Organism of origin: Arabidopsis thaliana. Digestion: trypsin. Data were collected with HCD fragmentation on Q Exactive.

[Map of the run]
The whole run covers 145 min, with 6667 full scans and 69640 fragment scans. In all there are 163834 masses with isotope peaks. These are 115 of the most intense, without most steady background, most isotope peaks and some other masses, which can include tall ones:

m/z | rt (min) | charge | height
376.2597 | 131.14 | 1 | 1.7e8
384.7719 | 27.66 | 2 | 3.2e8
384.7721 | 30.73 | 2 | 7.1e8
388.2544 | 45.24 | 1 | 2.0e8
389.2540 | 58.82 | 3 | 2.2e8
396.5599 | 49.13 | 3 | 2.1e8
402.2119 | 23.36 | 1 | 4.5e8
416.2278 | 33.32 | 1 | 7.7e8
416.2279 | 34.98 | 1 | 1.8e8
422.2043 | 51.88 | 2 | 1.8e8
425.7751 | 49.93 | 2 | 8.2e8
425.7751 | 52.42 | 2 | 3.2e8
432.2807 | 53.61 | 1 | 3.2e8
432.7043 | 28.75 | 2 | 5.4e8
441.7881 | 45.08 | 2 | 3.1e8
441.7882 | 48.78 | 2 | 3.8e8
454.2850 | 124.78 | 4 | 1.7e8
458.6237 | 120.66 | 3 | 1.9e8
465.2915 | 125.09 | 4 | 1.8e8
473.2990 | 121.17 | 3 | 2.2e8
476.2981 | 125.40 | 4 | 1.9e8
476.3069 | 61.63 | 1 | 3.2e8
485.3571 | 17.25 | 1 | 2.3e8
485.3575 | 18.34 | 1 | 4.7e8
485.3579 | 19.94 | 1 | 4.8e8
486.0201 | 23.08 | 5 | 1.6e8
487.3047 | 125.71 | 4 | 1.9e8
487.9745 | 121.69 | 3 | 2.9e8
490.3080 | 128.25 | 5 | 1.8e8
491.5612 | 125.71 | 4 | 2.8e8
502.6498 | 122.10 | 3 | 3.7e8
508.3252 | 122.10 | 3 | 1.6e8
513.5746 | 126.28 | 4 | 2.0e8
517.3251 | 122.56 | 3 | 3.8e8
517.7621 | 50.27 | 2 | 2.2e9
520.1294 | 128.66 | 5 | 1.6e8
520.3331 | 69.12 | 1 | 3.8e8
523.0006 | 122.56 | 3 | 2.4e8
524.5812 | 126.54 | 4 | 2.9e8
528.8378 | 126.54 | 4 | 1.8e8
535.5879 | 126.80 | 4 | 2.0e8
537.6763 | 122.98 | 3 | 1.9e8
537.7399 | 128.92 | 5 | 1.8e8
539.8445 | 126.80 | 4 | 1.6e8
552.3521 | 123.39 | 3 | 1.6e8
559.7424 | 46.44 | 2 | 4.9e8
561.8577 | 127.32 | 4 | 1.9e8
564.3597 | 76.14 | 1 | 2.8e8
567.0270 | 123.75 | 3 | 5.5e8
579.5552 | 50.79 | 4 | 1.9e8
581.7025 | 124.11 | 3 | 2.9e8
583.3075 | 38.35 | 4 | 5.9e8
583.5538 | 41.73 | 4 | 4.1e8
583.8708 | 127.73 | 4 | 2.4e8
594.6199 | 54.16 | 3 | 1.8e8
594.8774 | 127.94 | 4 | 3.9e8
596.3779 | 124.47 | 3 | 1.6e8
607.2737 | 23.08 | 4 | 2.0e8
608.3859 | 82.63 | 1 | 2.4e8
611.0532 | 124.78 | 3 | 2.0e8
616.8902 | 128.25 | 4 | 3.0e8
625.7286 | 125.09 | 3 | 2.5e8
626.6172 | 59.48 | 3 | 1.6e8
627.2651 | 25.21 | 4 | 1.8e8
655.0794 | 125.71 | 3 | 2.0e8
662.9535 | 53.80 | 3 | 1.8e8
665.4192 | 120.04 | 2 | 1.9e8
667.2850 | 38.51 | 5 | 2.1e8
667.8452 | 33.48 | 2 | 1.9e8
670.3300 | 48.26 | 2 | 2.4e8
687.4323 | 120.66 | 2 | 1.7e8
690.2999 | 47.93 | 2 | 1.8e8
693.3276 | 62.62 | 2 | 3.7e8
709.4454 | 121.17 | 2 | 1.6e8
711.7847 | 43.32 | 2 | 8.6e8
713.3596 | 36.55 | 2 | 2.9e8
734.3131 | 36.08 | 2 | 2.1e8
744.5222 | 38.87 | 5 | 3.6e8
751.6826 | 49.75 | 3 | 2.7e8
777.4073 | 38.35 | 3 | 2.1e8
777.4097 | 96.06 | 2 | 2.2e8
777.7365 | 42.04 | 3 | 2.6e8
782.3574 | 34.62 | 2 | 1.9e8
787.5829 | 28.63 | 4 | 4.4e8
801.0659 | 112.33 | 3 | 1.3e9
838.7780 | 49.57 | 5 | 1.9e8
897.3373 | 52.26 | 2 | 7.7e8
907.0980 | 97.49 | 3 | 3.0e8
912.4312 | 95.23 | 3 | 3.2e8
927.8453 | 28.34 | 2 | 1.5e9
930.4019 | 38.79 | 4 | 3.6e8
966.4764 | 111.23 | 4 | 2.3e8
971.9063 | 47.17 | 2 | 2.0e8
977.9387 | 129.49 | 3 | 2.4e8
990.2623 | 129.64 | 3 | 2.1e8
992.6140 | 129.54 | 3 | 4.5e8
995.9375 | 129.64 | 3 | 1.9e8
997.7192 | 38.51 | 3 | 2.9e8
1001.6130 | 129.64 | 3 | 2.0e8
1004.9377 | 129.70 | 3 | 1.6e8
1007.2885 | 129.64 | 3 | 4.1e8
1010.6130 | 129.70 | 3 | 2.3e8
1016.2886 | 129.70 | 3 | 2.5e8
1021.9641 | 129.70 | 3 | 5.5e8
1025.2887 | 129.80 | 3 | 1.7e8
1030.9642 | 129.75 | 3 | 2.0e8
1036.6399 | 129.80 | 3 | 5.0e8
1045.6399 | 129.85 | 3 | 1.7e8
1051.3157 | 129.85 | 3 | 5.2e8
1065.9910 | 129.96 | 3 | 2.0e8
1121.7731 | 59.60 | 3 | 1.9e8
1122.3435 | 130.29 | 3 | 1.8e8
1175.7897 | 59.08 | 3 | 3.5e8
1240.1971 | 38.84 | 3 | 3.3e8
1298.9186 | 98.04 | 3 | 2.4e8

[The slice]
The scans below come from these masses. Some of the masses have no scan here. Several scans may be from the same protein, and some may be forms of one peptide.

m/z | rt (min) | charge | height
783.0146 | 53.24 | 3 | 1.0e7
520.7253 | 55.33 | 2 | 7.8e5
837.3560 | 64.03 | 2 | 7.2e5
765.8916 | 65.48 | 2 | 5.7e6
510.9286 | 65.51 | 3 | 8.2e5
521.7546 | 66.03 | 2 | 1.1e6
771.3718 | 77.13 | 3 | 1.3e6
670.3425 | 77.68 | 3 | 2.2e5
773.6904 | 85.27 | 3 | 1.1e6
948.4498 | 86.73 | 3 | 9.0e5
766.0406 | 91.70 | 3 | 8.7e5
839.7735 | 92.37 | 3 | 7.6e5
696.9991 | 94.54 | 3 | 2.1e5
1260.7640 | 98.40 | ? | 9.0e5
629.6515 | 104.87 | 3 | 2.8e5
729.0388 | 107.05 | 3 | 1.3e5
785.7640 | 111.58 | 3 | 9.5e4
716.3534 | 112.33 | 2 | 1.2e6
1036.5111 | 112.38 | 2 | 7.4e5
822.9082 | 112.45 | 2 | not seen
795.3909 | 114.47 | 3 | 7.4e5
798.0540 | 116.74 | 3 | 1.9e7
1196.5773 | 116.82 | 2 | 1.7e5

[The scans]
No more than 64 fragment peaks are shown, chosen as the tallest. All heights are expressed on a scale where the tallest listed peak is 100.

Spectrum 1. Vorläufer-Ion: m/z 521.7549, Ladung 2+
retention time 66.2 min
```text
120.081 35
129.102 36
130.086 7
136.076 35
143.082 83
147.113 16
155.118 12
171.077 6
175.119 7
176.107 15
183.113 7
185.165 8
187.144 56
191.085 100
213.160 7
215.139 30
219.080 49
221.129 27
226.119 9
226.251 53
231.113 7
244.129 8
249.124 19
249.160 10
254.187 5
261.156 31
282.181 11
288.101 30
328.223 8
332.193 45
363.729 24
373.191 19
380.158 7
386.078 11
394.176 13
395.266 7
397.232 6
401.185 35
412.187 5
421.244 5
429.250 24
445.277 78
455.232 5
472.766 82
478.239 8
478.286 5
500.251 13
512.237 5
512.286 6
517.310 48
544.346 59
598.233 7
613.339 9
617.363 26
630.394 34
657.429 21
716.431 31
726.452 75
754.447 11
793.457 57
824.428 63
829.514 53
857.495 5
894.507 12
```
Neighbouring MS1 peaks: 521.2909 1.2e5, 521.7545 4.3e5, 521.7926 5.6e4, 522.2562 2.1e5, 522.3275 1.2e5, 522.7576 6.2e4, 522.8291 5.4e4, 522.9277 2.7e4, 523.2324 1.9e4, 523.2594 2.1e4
Candidates, best first:
  SMS(+79.97)LVLANK | 0.99
Source protein: At1g80210/F18B13_28 (BRCC36A, Q8RW94)
What each peak is:
129.102	y1-H2O+
130.086	y1-NH3+
147.113	y1+
185.165	internal LV-CO
191.085	a2+
213.160	internal LV
219.080	b2+
244.129	y2-NH3+
261.156	y2+
288.101	b3-H3PO4+
332.193	y3+
363.729	y7-H3PO4++
380.158	internal S(+79.97)LV
386.078	b3+
401.185	b4-H3PO4+
429.250	y8-H3PO4++
445.277	y4+
472.766	p-H3PO4++
478.239	y8++
500.251	b5-H3PO4+
544.346	y5+
598.233	b5+
613.339	b6-H3PO4+
657.429	y6+
726.452	y7-H3PO4+
824.428	y7+
857.495	y8-H3PO4+

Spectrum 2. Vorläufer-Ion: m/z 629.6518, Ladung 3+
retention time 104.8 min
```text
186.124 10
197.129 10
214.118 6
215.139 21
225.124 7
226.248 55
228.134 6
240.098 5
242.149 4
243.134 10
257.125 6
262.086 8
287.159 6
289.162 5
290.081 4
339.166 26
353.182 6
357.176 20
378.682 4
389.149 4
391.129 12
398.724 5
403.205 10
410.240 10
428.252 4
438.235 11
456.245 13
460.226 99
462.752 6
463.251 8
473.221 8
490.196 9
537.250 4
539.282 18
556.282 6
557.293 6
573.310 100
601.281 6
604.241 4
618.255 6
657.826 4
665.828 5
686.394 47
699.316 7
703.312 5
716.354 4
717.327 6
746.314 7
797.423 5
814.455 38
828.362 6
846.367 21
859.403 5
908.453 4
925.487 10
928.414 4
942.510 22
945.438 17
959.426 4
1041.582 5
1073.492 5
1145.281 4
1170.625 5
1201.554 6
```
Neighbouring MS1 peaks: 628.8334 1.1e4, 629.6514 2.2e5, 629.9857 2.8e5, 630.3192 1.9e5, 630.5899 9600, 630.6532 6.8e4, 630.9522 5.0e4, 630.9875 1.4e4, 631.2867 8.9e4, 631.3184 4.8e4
Candidates, best first:
  EINVTC(+57.02)EVQQLLGNNR | 0.99
Source protein: ATP synthase subunit beta, chloroplastic (atpB, P19366)
What each peak is:
186.124	internal NV-CO
214.118	internal NV
215.139	a2+
225.124	b2-H2O+
228.134	internal IN
242.149	internal QL
243.134	b2+
257.125	internal QQ
262.086	internal TC(+57.02)
287.159	y5++
289.162	y2+
290.081	internal C(+57.02)E
339.166	b3-H2O+
357.176	b3+
389.149	internal C(+57.02)EV
391.129	internal TC(+57.02)E
403.205	y3+
428.252	a4+
438.235	b4-H2O+
456.245	b4+
460.226	y4+
463.251	y8-NH3++
490.196	internal VTC(+57.02)E
539.282	b5-H2O+
556.282	y5-NH3+
557.293	b5+
573.310	y5+
665.828	y11++
686.394	y6+
699.316	b6-H2O+
716.354	y12++
717.327	b6+
797.423	y7-NH3+
814.455	y7+
828.362	b7-H2O+
846.367	b7+
925.487	y8-NH3+
928.414	b8-NH3+
942.510	y8+
945.438	b8+
1041.582	y9+
1073.492	b9+
1170.625	y10+
1201.554	b10+

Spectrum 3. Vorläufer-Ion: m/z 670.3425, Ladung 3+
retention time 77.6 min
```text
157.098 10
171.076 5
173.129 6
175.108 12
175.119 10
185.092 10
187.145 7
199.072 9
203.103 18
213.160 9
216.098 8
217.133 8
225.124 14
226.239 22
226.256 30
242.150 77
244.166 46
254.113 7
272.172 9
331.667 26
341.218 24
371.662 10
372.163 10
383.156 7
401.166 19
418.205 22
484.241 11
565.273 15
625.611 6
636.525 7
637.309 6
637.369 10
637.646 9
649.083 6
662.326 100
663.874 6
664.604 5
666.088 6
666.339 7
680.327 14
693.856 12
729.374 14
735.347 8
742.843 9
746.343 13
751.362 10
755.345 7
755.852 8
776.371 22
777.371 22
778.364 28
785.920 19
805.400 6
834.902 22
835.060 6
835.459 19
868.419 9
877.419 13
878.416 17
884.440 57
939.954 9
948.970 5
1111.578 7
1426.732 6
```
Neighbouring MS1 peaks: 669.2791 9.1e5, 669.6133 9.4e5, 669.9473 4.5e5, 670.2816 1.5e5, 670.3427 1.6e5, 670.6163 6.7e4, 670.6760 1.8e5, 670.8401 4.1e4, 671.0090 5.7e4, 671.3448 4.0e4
Candidates, best first:
  IQVIAFQSSDGKPNS(+79.97)IPK | 0.85
Source protein: At1g80210/F18B13_28 (BRCC36A, Q8RW94)
What each peak is:
225.124	b2-NH3+
242.150	b2+
244.166	y2+
254.113	y4-NH3++
341.218	b3+
637.369	y6-H3PO4+
693.856	y13-H3PO4++
729.374	y14-H3PO4++
735.347	y6+
742.843	y13++
778.364	y14++
785.920	y15-H3PO4++
834.902	y15++
835.459	y16-H3PO4++
884.440	y16++
939.954	y17-NH3++
1111.578	y11-H3PO4+

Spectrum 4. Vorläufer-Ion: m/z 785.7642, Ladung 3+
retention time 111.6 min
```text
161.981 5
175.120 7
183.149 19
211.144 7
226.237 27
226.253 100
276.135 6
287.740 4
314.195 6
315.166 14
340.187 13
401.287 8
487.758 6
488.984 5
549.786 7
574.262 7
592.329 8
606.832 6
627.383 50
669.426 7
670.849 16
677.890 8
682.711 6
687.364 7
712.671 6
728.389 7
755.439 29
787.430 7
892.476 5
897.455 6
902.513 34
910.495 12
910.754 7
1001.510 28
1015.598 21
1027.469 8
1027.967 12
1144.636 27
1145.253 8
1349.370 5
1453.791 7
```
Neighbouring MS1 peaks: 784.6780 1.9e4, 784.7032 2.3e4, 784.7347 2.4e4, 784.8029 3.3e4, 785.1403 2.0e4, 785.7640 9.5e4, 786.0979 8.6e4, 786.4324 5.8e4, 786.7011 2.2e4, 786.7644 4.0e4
Candidates, best first:
  GSGLIKLN(+0.98)GC(+57.02)PIELFQPEILR | 0.95
Source protein: Small ribosomal subunit protein uS9x (RPS16C, Q42340) (or a close relative)
What each peak is:
175.120	y1+
183.149	internal PI-CO
211.144	internal PI
276.135	internal FQ
314.195	y5++
315.166	b4+
340.187	internal PIE
401.287	y3+
549.786	b11++
627.383	y5+
669.426	b7+
670.849	b13++
677.890	y11++
755.439	y6+
902.513	y7+
1001.510	b10+
1015.598	y8+
1144.636	y9+

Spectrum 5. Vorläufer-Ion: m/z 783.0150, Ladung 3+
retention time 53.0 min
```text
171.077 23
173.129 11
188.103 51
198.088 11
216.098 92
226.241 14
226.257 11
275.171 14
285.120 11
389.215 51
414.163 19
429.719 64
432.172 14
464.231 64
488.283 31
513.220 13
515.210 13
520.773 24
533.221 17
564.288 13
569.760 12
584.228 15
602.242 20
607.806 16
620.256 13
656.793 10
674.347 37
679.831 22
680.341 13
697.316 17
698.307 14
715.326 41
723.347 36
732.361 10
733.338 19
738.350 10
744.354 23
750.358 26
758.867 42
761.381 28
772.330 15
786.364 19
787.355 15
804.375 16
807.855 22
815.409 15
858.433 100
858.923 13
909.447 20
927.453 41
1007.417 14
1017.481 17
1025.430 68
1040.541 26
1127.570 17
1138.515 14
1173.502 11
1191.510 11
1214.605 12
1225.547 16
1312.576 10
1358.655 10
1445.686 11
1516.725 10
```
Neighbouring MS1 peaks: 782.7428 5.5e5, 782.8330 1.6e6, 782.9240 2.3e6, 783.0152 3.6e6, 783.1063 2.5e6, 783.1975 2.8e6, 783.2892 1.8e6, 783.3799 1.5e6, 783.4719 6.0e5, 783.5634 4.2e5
Candidates, best first:
  NTSETSIASGSSSIS(+79.97)PSGEVNQK | 0.99
Source protein: Probable protein arginine N-methyltransferase 6 (PRMT6, Q08A71)
What each peak is:
188.103	a2+
198.088	b2-H2O+
216.098	b2+
275.171	y2+
285.120	b3-H2O+
389.215	y3+
414.163	b4-H2O+
429.719	y8++
432.172	b4+
464.231	y9-H3PO4++
488.283	y4+
513.220	y9++
515.210	b5-H2O+
520.773	y10-H3PO4++
533.221	b5+
564.288	y11-H3PO4++
569.760	y10++
602.242	b6-H2O+
607.806	y12-H3PO4++
620.256	b6+
656.793	y12++
674.347	y6+
679.831	y14-H3PO4++
715.326	b7-H2O+
723.347	y15-H3PO4++
733.338	b7+
744.354	y7-NH3+
750.358	p-H3PO4+++
758.867	y16-H3PO4++
761.381	y7+
772.330	y15++
786.364	b8-H2O+
787.355	b8-NH3+
804.375	b8+
807.855	y16++
815.409	y17-H3PO4++
858.433	y8+
858.923	y18-H3PO4++
909.447	y19-H3PO4++
927.453	y9-H3PO4+
1007.417	y9-H2O+
1017.481	y21-H3PO4++
1025.430	y9+
1040.541	y10-H3PO4+
1127.570	y11-H3PO4+
1138.515	y10+
1191.510	b13-H2O+
1214.605	y12-H3PO4+
1225.547	y11+
1312.576	y12+
1358.655	y14-H3PO4+
1445.686	y15-H3PO4+
1516.725	y16-H3PO4+

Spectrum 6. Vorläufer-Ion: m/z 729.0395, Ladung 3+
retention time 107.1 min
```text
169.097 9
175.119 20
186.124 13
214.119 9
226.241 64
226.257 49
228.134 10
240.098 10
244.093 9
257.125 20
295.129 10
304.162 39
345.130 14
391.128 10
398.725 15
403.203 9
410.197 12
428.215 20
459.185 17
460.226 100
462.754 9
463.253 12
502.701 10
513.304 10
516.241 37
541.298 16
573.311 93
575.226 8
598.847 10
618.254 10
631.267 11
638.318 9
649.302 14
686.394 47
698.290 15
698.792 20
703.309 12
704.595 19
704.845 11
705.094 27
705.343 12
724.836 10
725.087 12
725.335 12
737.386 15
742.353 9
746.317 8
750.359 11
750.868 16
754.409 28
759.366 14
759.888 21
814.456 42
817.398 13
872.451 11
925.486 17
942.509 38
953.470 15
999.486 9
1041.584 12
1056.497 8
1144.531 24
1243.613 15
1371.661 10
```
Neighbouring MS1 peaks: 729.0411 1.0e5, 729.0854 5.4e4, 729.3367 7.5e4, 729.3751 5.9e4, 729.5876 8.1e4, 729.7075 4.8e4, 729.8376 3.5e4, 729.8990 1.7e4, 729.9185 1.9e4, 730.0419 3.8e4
Compared with scan 2, the neutral mass is about 298.16 Da heavier. The peaks in common include scan 2's y3+, y4+, y5+, y6+, y7+, y8+ and y9+. Shifted by that mass: that scan's b2+ to 541.298 (b5+ here), b4+ to 754.409 (b7+ here), b7+ to 1144.531 (b10+ here), b8+ to 1243.613 (b11+ here), b9+ to 1371.661 (b12+ here).
Candidates, best first:
  LGQEINVTC(+57.02)EVQQLLGNNR | 0.99
Source protein: ATP synthase subunit beta, chloroplastic (atpB, P19366)
What each peak is:
175.119	y1+
186.124	internal NV-CO
214.119	internal NV
228.134	internal IN
257.125	internal QQ
391.128	internal TC(+57.02)E
403.203	y3+
428.215	b4+
460.226	y4+
513.304	a5+
541.298	b5+
573.311	y5+
638.318	b6-NH3+
686.394	y6+
737.386	b7-NH3+
754.409	b7+
814.456	y7+
925.486	y8-NH3+
942.509	y8+
999.486	y17-NH3++
1041.584	y9+
1144.531	b10+
1243.613	b11+
1371.661	b12+

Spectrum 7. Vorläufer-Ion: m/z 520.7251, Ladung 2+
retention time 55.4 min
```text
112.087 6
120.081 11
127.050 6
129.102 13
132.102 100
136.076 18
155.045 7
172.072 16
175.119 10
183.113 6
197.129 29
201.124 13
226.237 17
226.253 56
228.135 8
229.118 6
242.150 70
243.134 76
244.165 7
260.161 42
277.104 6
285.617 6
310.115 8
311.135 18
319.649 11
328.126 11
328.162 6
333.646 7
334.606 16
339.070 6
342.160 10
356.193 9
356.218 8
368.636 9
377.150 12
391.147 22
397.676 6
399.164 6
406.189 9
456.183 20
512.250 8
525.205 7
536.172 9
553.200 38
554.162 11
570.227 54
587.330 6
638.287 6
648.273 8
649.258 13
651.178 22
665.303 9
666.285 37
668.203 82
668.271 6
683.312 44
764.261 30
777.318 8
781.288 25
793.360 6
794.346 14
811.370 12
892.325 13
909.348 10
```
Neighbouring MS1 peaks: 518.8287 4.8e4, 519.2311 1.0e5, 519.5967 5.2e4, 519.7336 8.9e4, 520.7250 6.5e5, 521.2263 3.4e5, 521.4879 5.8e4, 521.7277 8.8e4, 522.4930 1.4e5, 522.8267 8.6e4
Candidates, best first:
  GNS(+79.97)SQNLQL | 0.70
  GNSS(+79.97)QNLQL | 0.25
Source protein: ABC transporter C family member 8 (ABCC8, Q8LGU1)
What each peak is under the best match:
132.102	y1+
155.045	b2-NH3+
172.072	b2+
228.135	internal NL
242.150	y2-H2O+
243.134	y2-NH3+
260.161	y2+
328.126	b4-H3PO4+
339.070	b3+
356.193	internal QNL
356.218	y3-NH3+
456.183	b5-H3PO4+
554.162	b5+
570.227	b6-H3PO4+
651.178	b6-NH3+
668.203	b6+
683.312	b7-H3PO4+
764.261	b7-NH3+
781.288	b7+
811.370	b8-H3PO4+
892.325	b8-NH3+
909.348	b8+

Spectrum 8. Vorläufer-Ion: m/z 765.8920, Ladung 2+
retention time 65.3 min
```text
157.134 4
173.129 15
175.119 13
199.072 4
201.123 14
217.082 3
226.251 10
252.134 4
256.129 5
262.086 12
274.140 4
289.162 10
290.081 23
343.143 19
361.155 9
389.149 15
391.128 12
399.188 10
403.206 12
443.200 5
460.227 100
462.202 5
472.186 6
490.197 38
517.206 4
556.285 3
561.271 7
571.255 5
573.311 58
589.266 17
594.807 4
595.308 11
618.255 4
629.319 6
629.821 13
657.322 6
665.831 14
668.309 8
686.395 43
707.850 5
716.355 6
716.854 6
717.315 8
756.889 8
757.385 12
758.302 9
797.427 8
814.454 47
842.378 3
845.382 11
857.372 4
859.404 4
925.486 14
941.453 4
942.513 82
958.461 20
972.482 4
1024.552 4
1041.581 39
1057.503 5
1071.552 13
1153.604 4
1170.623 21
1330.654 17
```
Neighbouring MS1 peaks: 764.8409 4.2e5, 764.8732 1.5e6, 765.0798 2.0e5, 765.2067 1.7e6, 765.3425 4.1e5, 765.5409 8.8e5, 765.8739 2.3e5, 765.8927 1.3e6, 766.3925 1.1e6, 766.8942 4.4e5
Against scan 2, this peptide measures about 356.16 Da lighter. The peaks in common include that scan's y5+, y6+, y7+, y8+, y9+, y10+, y11++ and y12++. Moved by the same mass: that scan's b5+ to 201.123 (b2+ here), b6+ to 361.155 (b3+ here), b7+ to 490.197 (b4+ here), b8+ to 589.266 (b5+ here), b10+ to 845.382 (b7+ here).
Candidates, best first:
  VTC(+57.02)EVQQLLGNNR | 0.99
Source protein: ATP synthase subunit beta, chloroplastic (atpB, P19366)
What each peak is:
173.129	a2+
175.119	y1+
201.123	b2+
262.086	internal TC(+57.02)
289.162	y2+
290.081	internal C(+57.02)E
343.143	b3-H2O+
361.155	b3+
389.149	internal C(+57.02)EV
391.128	internal TC(+57.02)E
403.206	y3+
443.200	y4-NH3+
460.227	y4+
462.202	a4+
472.186	b4-H2O+
490.197	b4+
517.206	internal C(+57.02)EVQ
556.285	y5-NH3+
561.271	a5+
571.255	b5-H2O+
573.311	y5+
589.266	b5+
657.322	y11-NH3++
665.831	y11++
686.395	y6+
716.355	y12++
716.854	y12++ 13C
756.889	p-H2O++
757.385	p-H2O++ 13C
797.427	y7-NH3+
814.454	y7+
845.382	b7+
925.486	y8-NH3+
942.513	y8+
958.461	b8+
1024.552	y9-NH3+
1041.581	y9+
1071.552	b9+
1153.604	y10-NH3+
1170.623	y10+
1330.654	y11+

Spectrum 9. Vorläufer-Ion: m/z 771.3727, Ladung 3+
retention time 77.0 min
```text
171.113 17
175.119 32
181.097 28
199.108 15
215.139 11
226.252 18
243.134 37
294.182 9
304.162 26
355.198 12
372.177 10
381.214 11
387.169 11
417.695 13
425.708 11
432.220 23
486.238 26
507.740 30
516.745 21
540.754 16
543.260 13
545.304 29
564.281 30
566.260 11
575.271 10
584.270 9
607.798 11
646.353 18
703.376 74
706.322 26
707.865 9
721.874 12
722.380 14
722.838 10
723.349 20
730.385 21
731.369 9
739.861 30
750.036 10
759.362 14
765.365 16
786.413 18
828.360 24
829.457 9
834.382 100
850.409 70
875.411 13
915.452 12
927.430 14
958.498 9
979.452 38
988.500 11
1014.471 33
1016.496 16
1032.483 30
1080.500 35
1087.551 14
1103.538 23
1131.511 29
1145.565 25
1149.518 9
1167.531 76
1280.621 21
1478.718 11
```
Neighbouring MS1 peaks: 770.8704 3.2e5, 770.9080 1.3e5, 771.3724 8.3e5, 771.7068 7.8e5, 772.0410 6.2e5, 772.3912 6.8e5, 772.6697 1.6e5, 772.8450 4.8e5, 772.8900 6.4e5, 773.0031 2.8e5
Candidates, best first:
  MPSAVGYQPTLSTEM(+15.99)GTLQER | 0.99
Source protein: ATP synthase subunit beta, chloroplastic (atpB, P19366)
What each peak is:
171.113	internal AV
175.119	y1+
181.097	internal PT-H2O
199.108	internal PT
215.139	internal TL
304.162	y2+
355.198	internal PSAV
387.169	b4+
425.708	y7++
432.220	y3+
486.238	b5+
540.754	y9++
543.260	b6+
545.304	y4+
584.270	y10++
646.353	y5+
703.376	y6+
706.322	b7+
707.865	y13-CH4SO++
739.861	y13++
750.036	p-CH4SO+++
765.365	p-H2O+++
786.413	y7-CH4SO+
834.382	b8+
850.409	y7+
915.452	y8-CH4SO+
979.452	y8+
1014.471	b10-H2O+
1016.496	y9-CH4SO+
1032.483	b10+
1080.500	y9+
1103.538	y10-CH4SO+
1145.565	b11+
1149.518	y10-H2O+
1167.531	y10+
1280.621	y11+
1478.718	y13+

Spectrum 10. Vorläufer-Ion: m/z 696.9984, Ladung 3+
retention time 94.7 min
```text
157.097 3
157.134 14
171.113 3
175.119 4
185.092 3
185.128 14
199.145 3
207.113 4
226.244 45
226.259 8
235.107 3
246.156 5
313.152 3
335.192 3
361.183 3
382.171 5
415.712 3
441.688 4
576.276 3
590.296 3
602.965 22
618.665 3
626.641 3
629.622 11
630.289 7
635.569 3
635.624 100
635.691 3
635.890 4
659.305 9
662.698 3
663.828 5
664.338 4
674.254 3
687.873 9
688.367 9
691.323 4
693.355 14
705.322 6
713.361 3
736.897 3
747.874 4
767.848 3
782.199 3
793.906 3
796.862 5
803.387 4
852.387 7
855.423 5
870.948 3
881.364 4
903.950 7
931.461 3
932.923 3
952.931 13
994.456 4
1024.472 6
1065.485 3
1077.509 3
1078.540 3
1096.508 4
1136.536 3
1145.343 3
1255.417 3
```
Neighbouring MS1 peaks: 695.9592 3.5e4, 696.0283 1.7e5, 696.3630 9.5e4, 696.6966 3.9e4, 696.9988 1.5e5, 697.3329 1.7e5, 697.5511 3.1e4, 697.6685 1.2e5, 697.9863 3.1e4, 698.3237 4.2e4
Candidates, best first:
  LAPSQS(+79.97)VFTFTHPNFSTK | 0.98
Source protein: Protein arginine N-methyltransferase 1.5 (PMRT15, Q8GWT4)
What each peak is:
157.134	a2+
185.128	b2+
313.152	internal PSQ
335.192	y3+
415.712	y7++
590.296	y10++
635.624	y16+++
659.305	y17+++
663.828	y11++
664.338	p-H3PO4+++
691.323	p-NH3+++
693.355	y6+
713.361	y12++
747.874	y13-H3PO4++
796.862	y13++
852.387	y14-NH3++
855.423	y15-H3PO4++
903.950	y16-H3PO4++
931.461	y8+
952.931	y16++
1078.540	y9+

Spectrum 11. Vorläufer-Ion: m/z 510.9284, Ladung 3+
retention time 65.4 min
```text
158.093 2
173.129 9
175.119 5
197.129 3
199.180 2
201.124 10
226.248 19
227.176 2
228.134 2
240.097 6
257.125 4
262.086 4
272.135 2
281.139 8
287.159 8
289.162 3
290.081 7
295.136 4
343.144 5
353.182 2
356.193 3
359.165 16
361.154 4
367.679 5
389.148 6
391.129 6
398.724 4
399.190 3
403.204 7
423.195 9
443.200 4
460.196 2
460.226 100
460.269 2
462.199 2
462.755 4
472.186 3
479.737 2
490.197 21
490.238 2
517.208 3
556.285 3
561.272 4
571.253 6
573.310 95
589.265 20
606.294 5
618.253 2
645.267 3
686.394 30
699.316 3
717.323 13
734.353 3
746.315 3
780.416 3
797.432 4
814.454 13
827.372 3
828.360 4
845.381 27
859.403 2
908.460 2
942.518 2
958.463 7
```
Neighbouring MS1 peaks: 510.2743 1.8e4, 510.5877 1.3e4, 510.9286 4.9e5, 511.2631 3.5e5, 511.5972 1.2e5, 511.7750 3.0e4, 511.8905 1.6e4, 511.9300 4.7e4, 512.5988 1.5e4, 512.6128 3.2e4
The same neutral mass as scan 8, in a different charge state and at about the same time. Shared peaks include that scan's y1+, y2+, y3+, y4+, y5+, y6+, y7+ and y8+.
Candidates, best first:
  VTC(+57.02)EVQQLLGNNR | 0.99
Source protein: ATP synthase subunit beta, chloroplastic (atpB, P19366)
What each peak is:
158.093	y1-NH3+
173.129	a2+
175.119	y1+
199.180	internal LL-CO
201.124	b2+
227.176	internal LL
228.134	internal VQ
257.125	internal QQ
262.086	internal TC(+57.02)
272.135	y2-NH3+
287.159	y5++
289.162	y2+
290.081	internal C(+57.02)E
343.144	b3-H2O+
356.193	internal VQQ
361.154	b3+
389.148	internal C(+57.02)EV
391.129	internal TC(+57.02)E
403.204	y3+
443.200	y4-NH3+
460.226	y4+
462.199	a4+
472.186	b4-H2O+
490.197	b4+
517.208	internal C(+57.02)EVQ
556.285	y5-NH3+
561.272	a5+
571.253	b5-H2O+
573.310	y5+
589.265	b5+
686.394	y6+
699.316	b6-H2O+
717.323	b6+
797.432	y7-NH3+
814.454	y7+
827.372	b7-H2O+
828.360	b7-NH3+
845.381	b7+
942.518	y8+
958.463	b8+

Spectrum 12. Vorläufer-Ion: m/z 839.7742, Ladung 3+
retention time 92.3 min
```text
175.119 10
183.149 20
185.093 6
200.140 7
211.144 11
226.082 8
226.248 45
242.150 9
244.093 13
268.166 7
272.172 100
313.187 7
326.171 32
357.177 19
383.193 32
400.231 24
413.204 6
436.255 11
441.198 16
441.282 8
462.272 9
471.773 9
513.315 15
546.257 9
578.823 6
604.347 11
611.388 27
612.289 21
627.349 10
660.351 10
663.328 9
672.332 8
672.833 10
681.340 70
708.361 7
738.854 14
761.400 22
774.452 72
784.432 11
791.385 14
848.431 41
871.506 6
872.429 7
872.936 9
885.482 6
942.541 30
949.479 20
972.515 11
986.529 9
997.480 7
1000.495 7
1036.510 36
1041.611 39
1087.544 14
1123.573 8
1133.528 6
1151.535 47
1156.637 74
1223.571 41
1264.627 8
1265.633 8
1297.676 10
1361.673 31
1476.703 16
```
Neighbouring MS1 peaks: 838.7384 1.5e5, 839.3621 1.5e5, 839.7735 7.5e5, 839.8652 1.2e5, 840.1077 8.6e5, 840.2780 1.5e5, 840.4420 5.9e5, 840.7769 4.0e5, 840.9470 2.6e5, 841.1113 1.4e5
Candidates, best first:
  GLAAKGIYPAVDPLDSTSTM(+15.99)LQPR | 0.99
Source protein: ATP synthase subunit beta, chloroplastic (atpB, P19366)
What each peak is:
175.119	y1+
183.149	internal PL-CO
200.140	internal AK
211.144	internal PL
242.150	b3+
268.166	internal PAV
272.172	y2+
313.187	b4+
326.171	internal DPL
383.193	internal PAVD
400.231	y3+
413.204	internal PLDS
436.255	b9++
441.198	internal DPLD
441.282	b5+
462.272	internal KGIY
471.773	b10++
513.315	y4+
578.823	b12++
611.388	b7+
627.349	b13++
660.351	y5+
672.332	y12-H2O++
672.833	y12-NH3++
681.340	y12++
738.854	y13++
761.400	y6+
774.452	b8+
784.432	y7-CH4SO+
848.431	y7+
871.506	b9+
872.429	y16++
872.936	y16++ 13C
885.482	y8-CH4SO+
942.541	b10+
949.479	y8+
972.515	y9-CH4SO+
1036.510	y9+
1041.611	b11+
1087.544	y10-CH4SO+
1123.573	b22++
1133.528	y10-H2O+
1151.535	y10+
1156.637	b12+
1264.627	y11+
1265.633	y11+ 13C
1297.676	y12-CH4SO+
1361.673	y12+
1476.703	y13+

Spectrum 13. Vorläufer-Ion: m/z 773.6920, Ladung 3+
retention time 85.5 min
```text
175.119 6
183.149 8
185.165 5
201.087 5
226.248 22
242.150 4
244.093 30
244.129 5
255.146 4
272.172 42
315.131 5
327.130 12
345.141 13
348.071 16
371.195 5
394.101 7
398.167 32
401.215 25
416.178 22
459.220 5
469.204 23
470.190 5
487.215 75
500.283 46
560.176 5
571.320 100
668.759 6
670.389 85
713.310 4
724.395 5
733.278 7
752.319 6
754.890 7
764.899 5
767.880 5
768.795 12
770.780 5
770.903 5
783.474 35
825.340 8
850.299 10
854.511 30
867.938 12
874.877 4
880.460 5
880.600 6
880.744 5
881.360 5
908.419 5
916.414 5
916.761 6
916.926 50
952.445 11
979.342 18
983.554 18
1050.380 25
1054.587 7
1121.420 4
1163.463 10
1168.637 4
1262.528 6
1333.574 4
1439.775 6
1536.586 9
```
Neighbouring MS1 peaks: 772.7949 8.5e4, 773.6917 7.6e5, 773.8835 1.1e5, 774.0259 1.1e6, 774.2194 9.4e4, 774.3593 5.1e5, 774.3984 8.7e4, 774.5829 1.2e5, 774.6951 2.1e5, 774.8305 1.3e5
Candidates, best first:
  DQTAAPES(+79.97)PSSNAEALVAVEPR | 0.90
What each peak is:
175.119	y1+
201.087	internal AE
244.093	b2+
244.129	internal TAA
255.146	y2-NH3+
272.172	y2+
315.131	internal NAE
327.130	b3-H2O+
345.141	b3+
394.101	internal PES(+79.97)
398.167	b4-H2O+
401.215	y3+
416.178	b4+
459.220	a5+
469.204	b5-H2O+
470.190	b5-NH3+
487.215	b5+
500.283	y4+
571.320	y5+
670.389	y6+
713.310	b7+
754.890	y15-H3PO4++
783.474	y7+
854.511	y8+
867.938	y17-H3PO4++
908.419	y17-NH3++
916.926	y17++
952.445	y18++
983.554	y9+
1054.587	y10+
1168.637	y11+
1536.586	b15+

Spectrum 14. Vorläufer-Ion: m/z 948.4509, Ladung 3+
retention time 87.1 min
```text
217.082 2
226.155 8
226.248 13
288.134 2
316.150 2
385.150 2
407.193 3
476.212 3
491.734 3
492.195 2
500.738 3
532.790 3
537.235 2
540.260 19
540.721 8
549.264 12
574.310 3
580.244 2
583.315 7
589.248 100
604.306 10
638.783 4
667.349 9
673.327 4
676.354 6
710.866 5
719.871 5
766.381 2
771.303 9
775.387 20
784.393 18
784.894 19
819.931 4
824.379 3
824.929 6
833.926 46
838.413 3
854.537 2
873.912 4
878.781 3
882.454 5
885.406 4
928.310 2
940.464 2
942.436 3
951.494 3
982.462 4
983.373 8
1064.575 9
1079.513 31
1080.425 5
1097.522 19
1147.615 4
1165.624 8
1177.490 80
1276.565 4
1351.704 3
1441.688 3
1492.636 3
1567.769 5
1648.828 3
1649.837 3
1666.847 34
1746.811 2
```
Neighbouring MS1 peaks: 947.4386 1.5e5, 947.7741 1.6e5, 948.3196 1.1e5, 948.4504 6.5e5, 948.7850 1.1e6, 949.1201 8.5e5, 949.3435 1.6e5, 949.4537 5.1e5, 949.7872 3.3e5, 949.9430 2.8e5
Candidates, best first:
  KPHTSTADLLTWSEVPPPDS(+79.97)PSSASR | 0.98
Source protein: N-lysine methyltransferase (At1g78150, F4IA48)
What each peak is:
217.082	internal SE
226.155	b2+
288.134	internal TW
316.150	internal SEV
407.193	internal PPPD
491.734	y10-H3PO4++
492.195	y9++
532.790	b10++
540.260	y11-H3PO4++
540.721	y10++
574.310	b11-H2O++
580.244	y11-H2O++
583.315	b11++
589.248	y11++
604.306	y6+
638.783	y12++
667.349	b12-H2O++
673.327	y7-H3PO4+
676.354	b12++
710.866	b13-H2O++
719.871	b13++
771.303	y7+
775.387	b14-H2O++
784.393	b14++
784.894	b14++ 13C
824.929	b15-H2O++
833.926	b15++
838.413	b8+
882.454	b16++
885.406	y9-H3PO4+
942.436	p-H2O+++
951.494	b9+
982.462	y10-H3PO4+
1064.575	b10+
1079.513	y11-H3PO4+
1147.615	b11-H2O+
1165.624	b11+
1177.490	y11+
1276.565	y12+
1351.704	b12+
1492.636	y14+
1567.769	b14+
1648.828	b15-H2O+
1649.837	b15-H2O+ 13C
1666.847	b15+

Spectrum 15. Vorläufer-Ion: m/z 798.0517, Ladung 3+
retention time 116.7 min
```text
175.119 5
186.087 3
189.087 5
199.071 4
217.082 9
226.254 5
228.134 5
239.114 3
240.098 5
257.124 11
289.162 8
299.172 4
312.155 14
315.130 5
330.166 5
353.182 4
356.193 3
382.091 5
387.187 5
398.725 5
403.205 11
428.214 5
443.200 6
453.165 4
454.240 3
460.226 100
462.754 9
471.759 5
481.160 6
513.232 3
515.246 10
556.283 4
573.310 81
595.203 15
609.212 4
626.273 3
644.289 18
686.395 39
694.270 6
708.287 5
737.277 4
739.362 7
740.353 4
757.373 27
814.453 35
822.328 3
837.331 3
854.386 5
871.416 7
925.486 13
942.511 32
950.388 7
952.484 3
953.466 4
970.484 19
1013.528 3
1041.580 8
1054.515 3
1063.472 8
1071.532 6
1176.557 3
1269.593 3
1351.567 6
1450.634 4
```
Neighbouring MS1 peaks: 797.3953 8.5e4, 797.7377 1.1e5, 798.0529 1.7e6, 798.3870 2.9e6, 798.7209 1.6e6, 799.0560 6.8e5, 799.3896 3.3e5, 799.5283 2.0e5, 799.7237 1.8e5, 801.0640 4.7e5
Relative to scan 6, the neutral mass is about 207.04 Da heavier. Recurring here: scan 6's y1+, y3+, y4+, y5+, y6+, y7+, y8+ and y9+. Shifted by that mass: scan 6's b10+ to 1351.567 (b12+ here), b11+ to 1450.634 (b13+ here).
Candidates, best first:
  DTLGQEINVTC(+47.98)EVQQLLGNNR | 0.85
Source protein: ATP synthase subunit beta, chloroplastic (atpB, P19366)
What each peak is:
175.119	y1+
186.087	internal GQ
189.087	a2+
199.071	b2-H2O+
217.082	b2+
228.134	internal IN
257.124	internal QQ
289.162	y2+
299.172	internal LGQ
312.155	b3-H2O+
315.130	internal GQE
330.166	b3+
356.193	internal VQQ
382.091	internal TC(+47.98)E
387.187	b4+
403.205	y3+
428.214	internal LGQE
443.200	y4-NH3+
460.226	y4+
471.759	y8++
481.160	internal VTC(+47.98)E
515.246	b5+
556.283	y5-NH3+
573.310	y5+
626.273	b6-H2O+
644.289	b6+
686.395	y6+
739.362	b7-H2O+
740.353	b7-NH3+
757.373	b7+
814.453	y7+
854.386	b8-NH3+
871.416	b8+
925.486	y8-NH3+
942.511	y8+
953.466	b9-NH3+
970.484	b9+
1041.580	y9+
1071.532	b10+
1351.567	b12+
1450.634	b13+

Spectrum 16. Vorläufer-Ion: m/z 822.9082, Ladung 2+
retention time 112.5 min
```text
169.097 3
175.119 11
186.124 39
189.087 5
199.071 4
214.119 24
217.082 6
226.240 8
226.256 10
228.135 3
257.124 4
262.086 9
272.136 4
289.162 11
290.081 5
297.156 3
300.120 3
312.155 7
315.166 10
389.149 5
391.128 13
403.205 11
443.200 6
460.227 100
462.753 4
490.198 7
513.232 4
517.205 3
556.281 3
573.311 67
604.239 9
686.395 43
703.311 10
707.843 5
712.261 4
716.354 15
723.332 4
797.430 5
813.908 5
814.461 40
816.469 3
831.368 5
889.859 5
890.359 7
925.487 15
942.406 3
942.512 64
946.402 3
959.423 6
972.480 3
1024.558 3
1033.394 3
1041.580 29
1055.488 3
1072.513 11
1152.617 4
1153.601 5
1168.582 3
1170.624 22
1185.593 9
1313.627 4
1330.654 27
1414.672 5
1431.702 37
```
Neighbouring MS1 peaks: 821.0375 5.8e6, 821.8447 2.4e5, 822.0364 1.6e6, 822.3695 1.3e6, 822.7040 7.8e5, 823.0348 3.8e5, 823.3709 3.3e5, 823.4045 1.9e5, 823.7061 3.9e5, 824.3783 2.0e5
Against scan 8, the neutral mass is about 114.03 Da heavier. Recurring here: that scan's y4+, y5+, y6+, y8+, y9+, y10+, y11+ and y12++. Moved by the same mass: that scan's b4+ to 604.239 (b5+ here), b5+ to 703.311 (b6+ here), b7+ to 959.423 (b8+ here), b8+ to 1072.513 (b9+ here), b9+ to 1185.593 (b10+ here).
Candidates, best first:
  NVTC(+57.02)EVQQLLGNNR | 0.99
Source protein: ATP synthase subunit beta, chloroplastic (atpB, P19366)
What each peak is:
175.119	y1+
186.124	a2+
214.119	b2+
228.135	internal VQ
257.124	internal QQ
262.086	internal TC(+57.02)
272.136	y2-NH3+
289.162	y2+
290.081	internal C(+57.02)E
297.156	b3-H2O+
315.166	b3+
389.149	internal C(+57.02)EV
391.128	internal TC(+57.02)E
403.205	y3+
443.200	y4-NH3+
460.227	y4+
490.198	internal VTC(+57.02)E
517.205	internal C(+57.02)EVQ
556.281	y5-NH3+
573.311	y5+
604.239	b5+
686.395	y6+
703.311	b6+
707.843	y12-NH3++
716.354	y12++
797.430	y7-NH3+
813.908	p-H2O++
831.368	b7+
925.487	y8-NH3+
942.406	b8-NH3+
942.512	y8+
959.423	b8+
1024.558	y9-NH3+
1041.580	y9+
1055.488	b9-NH3+
1072.513	b9+
1152.617	y10-H2O+
1153.601	y10-NH3+
1170.624	y10+
1185.593	b10+
1313.627	y11-NH3+
1330.654	y11+
1414.672	y12-NH3+
1431.702	y12+

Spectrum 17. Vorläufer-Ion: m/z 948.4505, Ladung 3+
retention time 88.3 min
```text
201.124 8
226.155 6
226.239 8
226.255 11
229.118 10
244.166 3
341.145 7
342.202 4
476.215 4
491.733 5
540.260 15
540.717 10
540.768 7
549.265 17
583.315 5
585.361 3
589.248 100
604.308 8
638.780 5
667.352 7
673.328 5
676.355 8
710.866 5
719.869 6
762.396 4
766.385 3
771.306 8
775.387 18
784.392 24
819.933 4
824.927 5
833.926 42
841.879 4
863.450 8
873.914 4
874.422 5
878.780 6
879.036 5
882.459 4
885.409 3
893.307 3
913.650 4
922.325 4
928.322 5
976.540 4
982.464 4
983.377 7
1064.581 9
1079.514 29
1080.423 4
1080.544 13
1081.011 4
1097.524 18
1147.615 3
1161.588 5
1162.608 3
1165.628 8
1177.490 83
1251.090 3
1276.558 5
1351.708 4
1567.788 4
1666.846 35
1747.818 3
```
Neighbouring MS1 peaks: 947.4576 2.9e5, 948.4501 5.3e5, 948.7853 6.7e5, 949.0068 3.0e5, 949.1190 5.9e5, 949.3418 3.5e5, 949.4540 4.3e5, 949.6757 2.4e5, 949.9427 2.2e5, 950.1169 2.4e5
Same precursor as scan 14. Shared peaks include that scan's b16++, y6+, y7+, y10++, y11+, y11++, y12+ and y12++.
Candidates, best first:
  KPHTSTADLLTWSEVPPPDS(+79.97)PSSASR | 0.80
Source protein: N-lysine methyltransferase (At1g78150, F4IA48), if the peptide is right
What each peak is:
201.124	internal DL-CO
226.155	b2+
229.118	internal DL
342.202	internal DLL
491.733	y10-H3PO4++
540.260	y11-H3PO4++
540.717	y10++
583.315	b11++
589.248	y11++
604.308	y6+
638.780	y12++
667.352	b12-H2O++
673.328	y7-H3PO4+
676.355	b12++
710.866	b13-H2O++
719.869	b13++
771.306	y7+
775.387	b14-H2O++
784.392	b14++
824.927	b15-H2O++
833.926	b15++
882.459	b16++
885.409	y9-H3PO4+
982.464	y10-H3PO4+
983.377	y9+
1064.581	b10+
1079.514	y11-H3PO4+
1080.423	y10+
1147.615	b11-H2O+
1165.628	b11+
1177.490	y11+
1276.558	y12+
1351.708	b12+
1567.788	b14+
1666.846	b15+

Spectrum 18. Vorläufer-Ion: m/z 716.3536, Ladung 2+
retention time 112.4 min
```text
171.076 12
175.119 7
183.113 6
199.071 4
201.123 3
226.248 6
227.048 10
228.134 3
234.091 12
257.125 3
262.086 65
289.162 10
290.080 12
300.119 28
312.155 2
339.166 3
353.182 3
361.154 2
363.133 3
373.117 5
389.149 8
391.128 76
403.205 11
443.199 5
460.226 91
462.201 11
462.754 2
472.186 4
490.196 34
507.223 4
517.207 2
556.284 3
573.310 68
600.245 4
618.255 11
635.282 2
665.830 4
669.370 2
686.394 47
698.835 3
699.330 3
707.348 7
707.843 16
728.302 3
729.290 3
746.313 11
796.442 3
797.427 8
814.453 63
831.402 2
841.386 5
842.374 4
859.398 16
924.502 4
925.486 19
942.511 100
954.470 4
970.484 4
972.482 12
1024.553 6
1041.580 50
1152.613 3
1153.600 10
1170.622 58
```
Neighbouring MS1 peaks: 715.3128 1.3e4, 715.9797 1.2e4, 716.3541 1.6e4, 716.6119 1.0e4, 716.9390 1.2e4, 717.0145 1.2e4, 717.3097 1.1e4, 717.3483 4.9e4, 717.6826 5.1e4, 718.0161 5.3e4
Compared with scan 11, this peptide measures about 99.07 Da lighter. Shared peaks include scan 11's y1+, y2+, y3+, y4+, y5+, y6+, y7+ and y8+. Moved by the same mass: that scan's b3+ to 262.086 (b2+ here), b4+ to 391.128 (b3+ here), b5+ to 490.196 (b4+ here), b6+ to 618.255 (b5+ here), b7+ to 746.313 (b6+ here).
Candidates, best first:
  TC(+57.02)EVQQLLGNNR | 0.99
Source protein: ATP synthase subunit beta, chloroplastic (atpB, P19366)
What each peak is:
175.119	y1+
228.134	internal VQ
234.091	a2+
257.125	internal QQ
262.086	b2+
289.162	y2+
290.080	internal C(+57.02)E
363.133	a3+
373.117	b3-H2O+
389.149	internal C(+57.02)EV
391.128	b3+
403.205	y3+
443.199	y4-NH3+
460.226	y4+
462.201	a4+
472.186	b4-H2O+
490.196	b4+
517.207	internal C(+57.02)EVQ
556.284	y5-NH3+
573.310	y5+
600.245	b5-H2O+
618.255	b5+
665.830	y11++
669.370	y6-NH3+
686.394	y6+
707.348	p-H2O++
707.843	p-NH3++
728.302	b6-H2O+
729.290	b6-NH3+
746.313	b6+
797.427	y7-NH3+
814.453	y7+
831.402	a7+
841.386	b7-H2O+
842.374	b7-NH3+
859.398	b7+
925.486	y8-NH3+
942.511	y8+
954.470	b8-H2O+
972.482	b8+
1024.553	y9-NH3+
1041.580	y9+
1152.613	y10-H2O+
1153.600	y10-NH3+
1170.622	y10+

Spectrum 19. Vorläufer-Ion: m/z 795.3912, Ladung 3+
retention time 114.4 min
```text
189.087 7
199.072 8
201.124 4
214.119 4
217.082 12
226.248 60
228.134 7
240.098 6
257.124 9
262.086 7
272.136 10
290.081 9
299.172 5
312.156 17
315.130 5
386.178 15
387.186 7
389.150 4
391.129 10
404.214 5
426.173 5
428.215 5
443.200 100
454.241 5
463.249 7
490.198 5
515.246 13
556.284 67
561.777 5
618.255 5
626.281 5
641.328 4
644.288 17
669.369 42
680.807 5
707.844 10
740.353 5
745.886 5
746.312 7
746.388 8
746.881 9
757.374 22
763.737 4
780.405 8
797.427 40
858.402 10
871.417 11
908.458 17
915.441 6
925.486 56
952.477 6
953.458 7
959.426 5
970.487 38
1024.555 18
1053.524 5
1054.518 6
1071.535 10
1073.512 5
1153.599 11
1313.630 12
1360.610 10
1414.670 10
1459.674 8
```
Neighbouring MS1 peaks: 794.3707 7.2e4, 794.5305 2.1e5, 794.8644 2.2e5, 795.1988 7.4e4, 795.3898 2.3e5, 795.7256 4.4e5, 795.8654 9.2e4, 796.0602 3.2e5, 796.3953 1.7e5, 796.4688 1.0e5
Compared with scan 15, this peptide measures about 7.98 Da lighter. The peaks in common include scan 15's b2+, b4+, b5+, b6+, b7+, b8+, b9+ and b10+.
Candidates, best first:
  DTLGQEINVTC(+57.02)EVQQLLGNN(-17.03)R | 0.55
  DTLGQEINVTC(+57.02)EVQQLLGN(-17.03)NR | 0.20
Source protein: ATP synthase subunit beta, chloroplastic (atpB, P19366), if the peptide is right
What each peak is under the best match:
189.087	a2+
199.072	b2-H2O+
201.124	internal VT
214.119	internal NV
217.082	b2+
228.134	internal IN
257.124	internal QQ
262.086	internal TC(+57.02)
272.136	y2+
290.081	internal C(+57.02)E
299.172	internal LGQ
312.156	b3-H2O+
315.130	internal GQE
386.178	y3+
387.186	b4+
389.150	internal C(+57.02)EV
391.129	internal TC(+57.02)E
426.173	y4-NH3+
428.215	internal LGQE
443.200	y4+
463.249	y8++
490.198	internal VTC(+57.02)E
515.246	b5+
556.284	y5+
626.281	b6-H2O+
644.288	b6+
669.369	y6+
707.844	y12++
740.353	b7-NH3+
757.374	b7+
780.405	y7-NH3+
797.427	y7+
871.417	b8+
908.458	y8-NH3+
925.486	y8+
952.477	b9-H2O+
953.458	b9-NH3+
970.487	b9+
1024.555	y9+
1053.524	b10-H2O+
1071.535	b10+
1153.599	y10+
1313.630	y11+
1360.610	b12+
1414.670	y12+
1459.674	b13+

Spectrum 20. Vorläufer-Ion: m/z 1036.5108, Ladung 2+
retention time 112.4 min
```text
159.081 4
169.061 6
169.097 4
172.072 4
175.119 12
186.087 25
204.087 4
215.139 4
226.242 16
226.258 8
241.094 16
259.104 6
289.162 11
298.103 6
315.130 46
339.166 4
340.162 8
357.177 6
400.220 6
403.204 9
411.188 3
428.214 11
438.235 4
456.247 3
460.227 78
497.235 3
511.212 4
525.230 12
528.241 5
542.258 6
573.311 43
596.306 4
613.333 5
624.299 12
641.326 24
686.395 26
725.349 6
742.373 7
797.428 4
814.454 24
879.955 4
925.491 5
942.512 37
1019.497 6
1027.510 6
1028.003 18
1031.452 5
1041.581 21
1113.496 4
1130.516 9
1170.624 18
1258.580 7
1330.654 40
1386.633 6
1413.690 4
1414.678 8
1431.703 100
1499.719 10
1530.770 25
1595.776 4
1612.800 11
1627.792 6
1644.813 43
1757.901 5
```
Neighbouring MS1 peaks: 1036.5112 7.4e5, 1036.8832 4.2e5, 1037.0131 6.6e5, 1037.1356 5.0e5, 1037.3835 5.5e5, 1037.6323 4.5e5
Relative to scan 6, this peptide measures about 113.09 Da lighter. Recurring here: that scan's y1+, y3+, y4+, y5+, y6+, y7+, y8+ and y9+. Shifted by that mass: scan 6's b4+ to 315.130 (b3+ here), b5+ to 428.214 (b4+ here), b7+ to 641.326 (b6+ here), b10+ to 1031.452 (b9+ here), b11+ to 1130.516 (b10+ here).
Candidates, best first:
  GQEINVTC(+57.02)EVQQLLGNNR | 0.99
Source protein: ATP synthase subunit beta, chloroplastic (atpB, P19366)
What each peak is:
169.061	b2-NH3+
172.072	internal GN
175.119	y1+
186.087	b2+
289.162	y2+
298.103	b3-NH3+
315.130	b3+
339.166	internal EIN-H2O
357.177	internal EIN
400.220	a4+
403.204	y3+
411.188	b4-NH3+
428.214	b4+
456.247	internal EINV
460.227	y4+
525.230	b5-NH3+
542.258	b5+
573.311	y5+
613.333	a6+
624.299	b6-NH3+
641.326	b6+
686.395	y6+
725.349	b7-NH3+
742.373	b7+
797.428	y7-NH3+
814.454	y7+
925.491	y8-NH3+
942.512	y8+
1027.510	p-H2O++
1028.003	p-NH3++
1031.452	b9+
1041.581	y9+
1113.496	b10-NH3+
1130.516	b10+
1170.624	y10+
1258.580	b11+
1330.654	y11+
1386.633	b12+
1413.690	y12-H2O+
1414.678	y12-NH3+
1431.703	y12+
1499.719	b13+
1530.770	y13+
1595.776	b14-NH3+
1612.800	b14+
1627.792	y14-NH3+
1644.813	y14+
1757.901	y15+

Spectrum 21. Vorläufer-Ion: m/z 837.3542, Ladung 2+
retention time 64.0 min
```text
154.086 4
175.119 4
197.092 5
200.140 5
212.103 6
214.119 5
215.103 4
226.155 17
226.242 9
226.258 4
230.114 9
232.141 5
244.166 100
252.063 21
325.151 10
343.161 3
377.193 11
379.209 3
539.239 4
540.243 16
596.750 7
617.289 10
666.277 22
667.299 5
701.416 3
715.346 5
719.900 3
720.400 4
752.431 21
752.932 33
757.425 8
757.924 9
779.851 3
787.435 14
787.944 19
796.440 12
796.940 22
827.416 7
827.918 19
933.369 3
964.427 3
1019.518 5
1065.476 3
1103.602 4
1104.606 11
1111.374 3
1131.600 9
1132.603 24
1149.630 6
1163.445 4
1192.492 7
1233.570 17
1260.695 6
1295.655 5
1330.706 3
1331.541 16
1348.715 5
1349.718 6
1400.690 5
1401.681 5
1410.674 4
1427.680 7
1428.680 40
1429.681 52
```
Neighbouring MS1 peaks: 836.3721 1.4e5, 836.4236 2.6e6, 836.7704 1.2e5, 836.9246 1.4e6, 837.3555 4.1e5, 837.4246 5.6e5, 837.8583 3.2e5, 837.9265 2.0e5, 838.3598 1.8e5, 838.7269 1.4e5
Candidates, best first:
  (+42.01)-ATQPATES(+79.97)VQC(+57.02)FGR | 0.95
Source protein: Small ribosomal subunit protein uS9x (RPS16C, Q42340) (or a close relative)
What each peak is:
175.119	y1+
197.092	b2-H2O+
215.103	b2+
232.141	y2+
325.151	b3-H2O+
343.161	b3+
379.209	y3+
539.239	y4+
617.289	y11-H3PO4++
666.277	y11++
667.299	y5+
933.369	y7+
964.427	y8-H3PO4+
1065.476	y9-H3PO4+
1163.445	y9+
1233.570	y11-H3PO4+
1331.541	y11+

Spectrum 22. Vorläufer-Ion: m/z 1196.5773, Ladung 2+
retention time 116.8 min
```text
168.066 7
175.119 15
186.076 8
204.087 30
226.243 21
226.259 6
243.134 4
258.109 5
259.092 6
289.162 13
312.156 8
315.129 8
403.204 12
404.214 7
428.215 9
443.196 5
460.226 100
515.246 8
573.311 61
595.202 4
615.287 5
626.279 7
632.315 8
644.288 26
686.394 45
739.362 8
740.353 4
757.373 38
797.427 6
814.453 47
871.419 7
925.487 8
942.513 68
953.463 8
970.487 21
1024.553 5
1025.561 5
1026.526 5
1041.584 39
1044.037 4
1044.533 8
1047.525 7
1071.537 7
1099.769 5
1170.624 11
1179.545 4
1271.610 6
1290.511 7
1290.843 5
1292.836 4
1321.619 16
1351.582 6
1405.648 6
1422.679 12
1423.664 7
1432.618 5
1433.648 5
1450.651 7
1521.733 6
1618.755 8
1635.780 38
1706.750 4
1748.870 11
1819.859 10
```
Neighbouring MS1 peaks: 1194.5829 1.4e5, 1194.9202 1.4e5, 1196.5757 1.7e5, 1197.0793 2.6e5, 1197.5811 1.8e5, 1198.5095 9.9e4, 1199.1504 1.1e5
The same neutral mass as scan 15, in a different charge state and at about the same time. The peaks in common include scan 15's y2+, y3+, y4+, y5+, y6+, y7+, y8+ and y9+.
Candidates, best first:
  DTLGQEINVTC(+47.98)EVQQLLGNNR | 0.90
Source protein: ATP synthase subunit beta, chloroplastic (atpB, P19366)
What each peak is:
175.119	y1+
243.134	internal EI
258.109	internal QE
289.162	y2+
312.156	b3-H2O+
315.129	internal GQE
403.204	y3+
428.215	internal LGQE
443.196	y4-NH3+
460.226	y4+
515.246	b5+
573.311	y5+
626.279	b6-H2O+
644.288	b6+
686.394	y6+
739.362	b7-H2O+
740.353	b7-NH3+
757.373	b7+
797.427	y7-NH3+
814.453	y7+
871.419	b8+
925.487	y8-NH3+
942.513	y8+
953.463	b9-NH3+
970.487	b9+
1024.553	y9-NH3+
1025.561	y9-NH3+ 13C
1041.584	y9+
1071.537	b10+
1170.624	y10+
1321.619	y11+
1351.582	b12+
1405.648	y12-NH3+
1422.679	y12+
1432.618	b13-H2O+
1450.651	b13+
1521.733	y13+
1618.755	y14-NH3+
1635.780	y14+
1706.750	b15+
1748.870	y15+

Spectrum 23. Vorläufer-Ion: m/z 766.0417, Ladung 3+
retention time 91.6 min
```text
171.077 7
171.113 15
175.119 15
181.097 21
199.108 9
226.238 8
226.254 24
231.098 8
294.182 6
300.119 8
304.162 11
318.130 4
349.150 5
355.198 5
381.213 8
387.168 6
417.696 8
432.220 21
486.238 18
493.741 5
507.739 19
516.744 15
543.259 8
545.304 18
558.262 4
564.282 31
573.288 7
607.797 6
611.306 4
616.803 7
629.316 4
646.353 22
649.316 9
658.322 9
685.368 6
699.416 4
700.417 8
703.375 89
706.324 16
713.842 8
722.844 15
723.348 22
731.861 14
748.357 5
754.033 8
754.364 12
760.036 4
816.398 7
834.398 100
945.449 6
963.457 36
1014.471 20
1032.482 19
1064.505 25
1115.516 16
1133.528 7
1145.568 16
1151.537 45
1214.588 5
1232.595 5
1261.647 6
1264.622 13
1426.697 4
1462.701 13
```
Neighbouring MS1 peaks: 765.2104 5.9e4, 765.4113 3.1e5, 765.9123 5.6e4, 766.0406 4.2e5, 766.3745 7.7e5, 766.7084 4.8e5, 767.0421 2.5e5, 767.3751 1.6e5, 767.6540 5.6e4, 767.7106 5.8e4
Compared with scan 9, the neutral mass is about 15.99 Da lighter. Shared peaks include that scan's b10+, b11+, y1+, y2+, y3+, y4+, y5+ and y6+. Shifted by that mass, divided by the ion's charge: scan 9's y8+ to 963.457, y9+ to 1064.505, y10+ to 1151.537, y11+ to 1264.622, y13++ to 731.861.
Candidates, best first:
  MPSAVGYQPTLSTEMGTLQER | 0.90
Source protein: ATP synthase subunit beta, chloroplastic (atpB, P19366)
What each peak is:
171.113	internal AV
175.119	y1+
181.097	internal PT-H2O
199.108	internal PT
231.098	internal TE
300.119	internal STE-H2O
304.162	y2+
318.130	internal STE
349.150	internal GYQ
355.198	internal PSAV
387.168	b4+
432.220	y3+
486.238	b5+
543.259	b6+
545.304	y4+
629.316	internal PTLSTE
646.353	y5+
685.368	y6-H2O+
703.375	y6+
706.324	b7+
723.348	y13-NH3++
731.861	y13++
760.036	p-H2O+++
816.398	y7-H2O+
945.449	y8-H2O+
963.457	y8+
1014.471	b10-H2O+
1032.482	b10+
1064.505	y9+
1133.528	y10-H2O+
1145.568	b11+
1151.537	y10+
1214.588	b12-H2O+
1232.595	b12+
1264.622	y11+
1462.701	b14+

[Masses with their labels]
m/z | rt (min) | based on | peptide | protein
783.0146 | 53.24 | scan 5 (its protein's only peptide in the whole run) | NTSETSIASGSSSIS(+79.97)PSGEVNQK | PRMT6 (rests on one peptide)
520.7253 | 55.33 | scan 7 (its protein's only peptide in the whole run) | GNS(+79.97)SQNLQL (site uncertain) | ABCC8 (rests on one peptide)
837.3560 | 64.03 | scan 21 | (+42.01)-ATQPATES(+79.97)VQC(+57.02)FGR | RPS16C (or a close relative)
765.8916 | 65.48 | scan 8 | VTC(+57.02)EVQQLLGNNR | atpB
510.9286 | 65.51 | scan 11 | VTC(+57.02)EVQQLLGNNR | atpB
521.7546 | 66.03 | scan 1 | SMS(+79.97)LVLANK | BRCC36A
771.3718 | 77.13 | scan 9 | MPSAVGYQPTLSTEM(+15.99)GTLQER | atpB
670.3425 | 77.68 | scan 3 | IQVIAFQSSDGKPNS(+79.97)IPK | BRCC36A
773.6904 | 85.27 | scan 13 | DQTAAPES(+79.97)PSSNAEALVAVEPR | -
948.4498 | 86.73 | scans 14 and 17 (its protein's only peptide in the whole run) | KPHTSTADLLTWSEVPPPDS(+79.97)PSSASR | N-lysine methyltransferase (F4IA48) (rests on one peptide)
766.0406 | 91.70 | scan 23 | MPSAVGYQPTLSTEMGTLQER | atpB
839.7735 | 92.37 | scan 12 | GLAAKGIYPAVDPLDSTSTM(+15.99)LQPR | atpB
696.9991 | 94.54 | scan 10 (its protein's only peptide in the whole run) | LAPSQS(+79.97)VFTFTHPNFSTK | PMRT15 (rests on one peptide)
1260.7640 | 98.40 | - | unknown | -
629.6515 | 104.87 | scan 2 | EINVTC(+57.02)EVQQLLGNNR | atpB
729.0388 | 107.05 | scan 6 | LGQEINVTC(+57.02)EVQQLLGNNR | atpB
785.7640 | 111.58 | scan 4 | GSGLIKLN(+0.98)GC(+57.02)PIELFQPEILR | RPS16C (or a close relative)
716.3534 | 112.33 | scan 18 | TC(+57.02)EVQQLLGNNR | atpB
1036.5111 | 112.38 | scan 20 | GQEINVTC(+57.02)EVQQLLGNNR | atpB
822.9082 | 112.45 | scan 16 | NVTC(+57.02)EVQQLLGNNR | atpB
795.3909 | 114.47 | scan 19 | DTLGQEINVTC(+57.02)EVQQLLGNN(-17.03)R (uncertain) | atpB, if the peptide is right
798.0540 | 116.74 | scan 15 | DTLGQEINVTC(+47.98)EVQQLLGNNR | atpB
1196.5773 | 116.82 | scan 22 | DTLGQEINVTC(+47.98)EVQQLLGNNR | atpB

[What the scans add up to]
- Scans 1 and 3: 2 peptides of At1g80210/F18B13_28 (BRCC36A, Q8RW94). These scans cover residues 142-168 of its 406 residues.
- Scans 2, 6, 8, 9, 11, 12, 15, 16, 18, 20, 22 and 23: 9 peptides of ATP synthase subunit beta, chloroplastic (atpB, P19366). These scans cover residues 53-73, 292-312 and 355-378 of its 498 residues. Scan 19 may belong here too.
- Scans 4 and 21: 2 peptides of Small ribosomal subunit protein uS9x (RPS16C, Q42340). These scans cover residues 2-15 and 28-48 of its 146 residues. Each could also come from a close relative.